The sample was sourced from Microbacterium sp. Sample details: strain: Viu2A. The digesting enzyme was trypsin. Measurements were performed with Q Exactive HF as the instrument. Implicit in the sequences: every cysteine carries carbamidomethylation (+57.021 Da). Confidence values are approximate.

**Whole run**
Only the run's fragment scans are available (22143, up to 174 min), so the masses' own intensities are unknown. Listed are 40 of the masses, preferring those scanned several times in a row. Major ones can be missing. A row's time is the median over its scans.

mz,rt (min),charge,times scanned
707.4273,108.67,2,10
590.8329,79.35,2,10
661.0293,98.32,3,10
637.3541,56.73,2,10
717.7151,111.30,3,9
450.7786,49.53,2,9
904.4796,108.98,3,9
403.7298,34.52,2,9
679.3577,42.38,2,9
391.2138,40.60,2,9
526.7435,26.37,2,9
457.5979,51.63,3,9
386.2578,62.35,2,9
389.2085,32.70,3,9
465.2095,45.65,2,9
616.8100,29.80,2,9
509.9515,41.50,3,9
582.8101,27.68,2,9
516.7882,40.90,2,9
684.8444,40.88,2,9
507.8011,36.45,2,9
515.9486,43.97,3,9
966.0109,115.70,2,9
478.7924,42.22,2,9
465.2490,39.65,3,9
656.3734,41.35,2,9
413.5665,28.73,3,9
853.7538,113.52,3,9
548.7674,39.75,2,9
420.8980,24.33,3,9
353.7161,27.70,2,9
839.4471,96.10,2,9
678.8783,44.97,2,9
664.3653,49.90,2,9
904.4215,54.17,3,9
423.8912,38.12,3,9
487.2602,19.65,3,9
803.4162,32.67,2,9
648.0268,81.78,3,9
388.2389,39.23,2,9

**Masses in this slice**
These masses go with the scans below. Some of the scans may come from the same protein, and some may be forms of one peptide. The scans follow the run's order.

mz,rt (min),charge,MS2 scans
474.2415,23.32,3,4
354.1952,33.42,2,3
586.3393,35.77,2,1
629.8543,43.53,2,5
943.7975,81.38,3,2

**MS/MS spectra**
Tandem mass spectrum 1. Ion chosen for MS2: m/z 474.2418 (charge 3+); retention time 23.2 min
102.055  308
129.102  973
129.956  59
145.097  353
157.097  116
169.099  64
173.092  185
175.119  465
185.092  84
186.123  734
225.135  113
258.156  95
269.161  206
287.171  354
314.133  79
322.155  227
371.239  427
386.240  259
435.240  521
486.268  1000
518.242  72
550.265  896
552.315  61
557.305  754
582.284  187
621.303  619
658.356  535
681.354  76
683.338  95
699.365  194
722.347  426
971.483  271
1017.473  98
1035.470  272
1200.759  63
Likeliest peptide: VGKTPSETADLM[Oxidation]R
Confidence in the match: very high
Peak annotations:
  102.06 imm. E
  129.10 a2
  145.10 TA-CO internal
  157.10 b2
  173.09 TA internal
  175.12 y1
  185.09 PS internal
  186.12 GK internal
  258.16 y2-CH4SO
  269.16 GKT-H2O internal
  287.17 GKT internal
  314.13 PSE internal
  322.16 y2
  371.24 y3-CH4SO
  386.24 b4
  435.24 y3
  486.27 y4-CH4SO
  518.24 y9(2+)
  550.27 y4
  552.32 b6-H2O
  557.31 y5-CH4SO
  621.30 y5
  658.36 y6-CH4SO
  681.35 b7-H2O
  699.37 b7
  722.35 y6
  971.48 y9-CH4SO
  1017.47 y9-H2O
  1035.47 y9

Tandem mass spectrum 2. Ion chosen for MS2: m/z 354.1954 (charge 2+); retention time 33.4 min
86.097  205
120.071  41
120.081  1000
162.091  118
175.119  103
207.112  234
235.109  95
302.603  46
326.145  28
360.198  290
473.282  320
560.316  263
Likeliest peptide: FSLGAGR
Confidence in the match: very high
Peak annotations:
  86.10 imm. L/I
  120.08 imm. F
  175.12 y1
  207.11 a2
  235.11 b2
  360.20 y4
  473.28 y5
  560.32 y6

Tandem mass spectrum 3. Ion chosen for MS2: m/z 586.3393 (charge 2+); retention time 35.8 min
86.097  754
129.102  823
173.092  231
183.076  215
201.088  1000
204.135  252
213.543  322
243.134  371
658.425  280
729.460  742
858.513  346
Likeliest peptide: EALEAAGVKVGK
Confidence in the match: high
Peak annotations:
  86.10 imm. L/I
  129.10 y1-H2O
  173.09 a2
  183.08 b2-H2O
  201.09 b2
  204.14 y2
  243.13 LE internal
  658.43 y7
  729.46 y8
  858.51 y9

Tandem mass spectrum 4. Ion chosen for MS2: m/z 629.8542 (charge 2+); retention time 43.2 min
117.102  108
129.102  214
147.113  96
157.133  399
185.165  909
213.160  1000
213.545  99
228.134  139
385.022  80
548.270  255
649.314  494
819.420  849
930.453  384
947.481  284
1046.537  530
Likeliest peptide: VIVQGITGGEGTK
Confidence in the match: very high
Peak annotations:
  129.10 y1-H2O
  147.11 y1
  185.17 a2
  213.16 b2
  228.13 VQ internal
  548.27 y6
  649.31 y7
  819.42 y9
  930.45 y10-NH3
  947.48 y10

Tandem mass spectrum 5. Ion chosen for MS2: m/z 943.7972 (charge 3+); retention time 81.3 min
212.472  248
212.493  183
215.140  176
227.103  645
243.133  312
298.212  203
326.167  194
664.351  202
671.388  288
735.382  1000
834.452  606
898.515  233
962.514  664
Likeliest peptide: AIIEEYATHPGDTGSPEVQVAM[Oxidation]LTQR
Confidence in the match: low
Peak annotations:
  215.14 LT internal
  227.10 PE internal
  243.13 IE internal
  298.21 b3
  664.35 y5
  671.39 y6-CH4SO
  735.38 y6
  834.45 y7
  898.52 y8-CH4SO
  962.51 y8

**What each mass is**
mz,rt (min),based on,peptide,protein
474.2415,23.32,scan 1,VGKTPSETADLM[Oxidation]R,sucD
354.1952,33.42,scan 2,FSLGAGR,leuB
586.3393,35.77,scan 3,EALEAAGVKVGK,sucD
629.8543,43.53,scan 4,VIVQGITGGEGTK,sucD
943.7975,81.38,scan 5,AIIEEYATHPGDTGSPEVQVAM[Oxidation]LTQR (uncertain),"rpsO, if the peptide is right"

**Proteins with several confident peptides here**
- Scans 1, 3 and 4: 3 peptides of Succinate--CoA ligase [ADP-forming] subunit alpha (sucD, A0AAJ5VD31, Microbacterium maritypicum). These scans cover residues 11-23 and 273-294 of its 300 residues.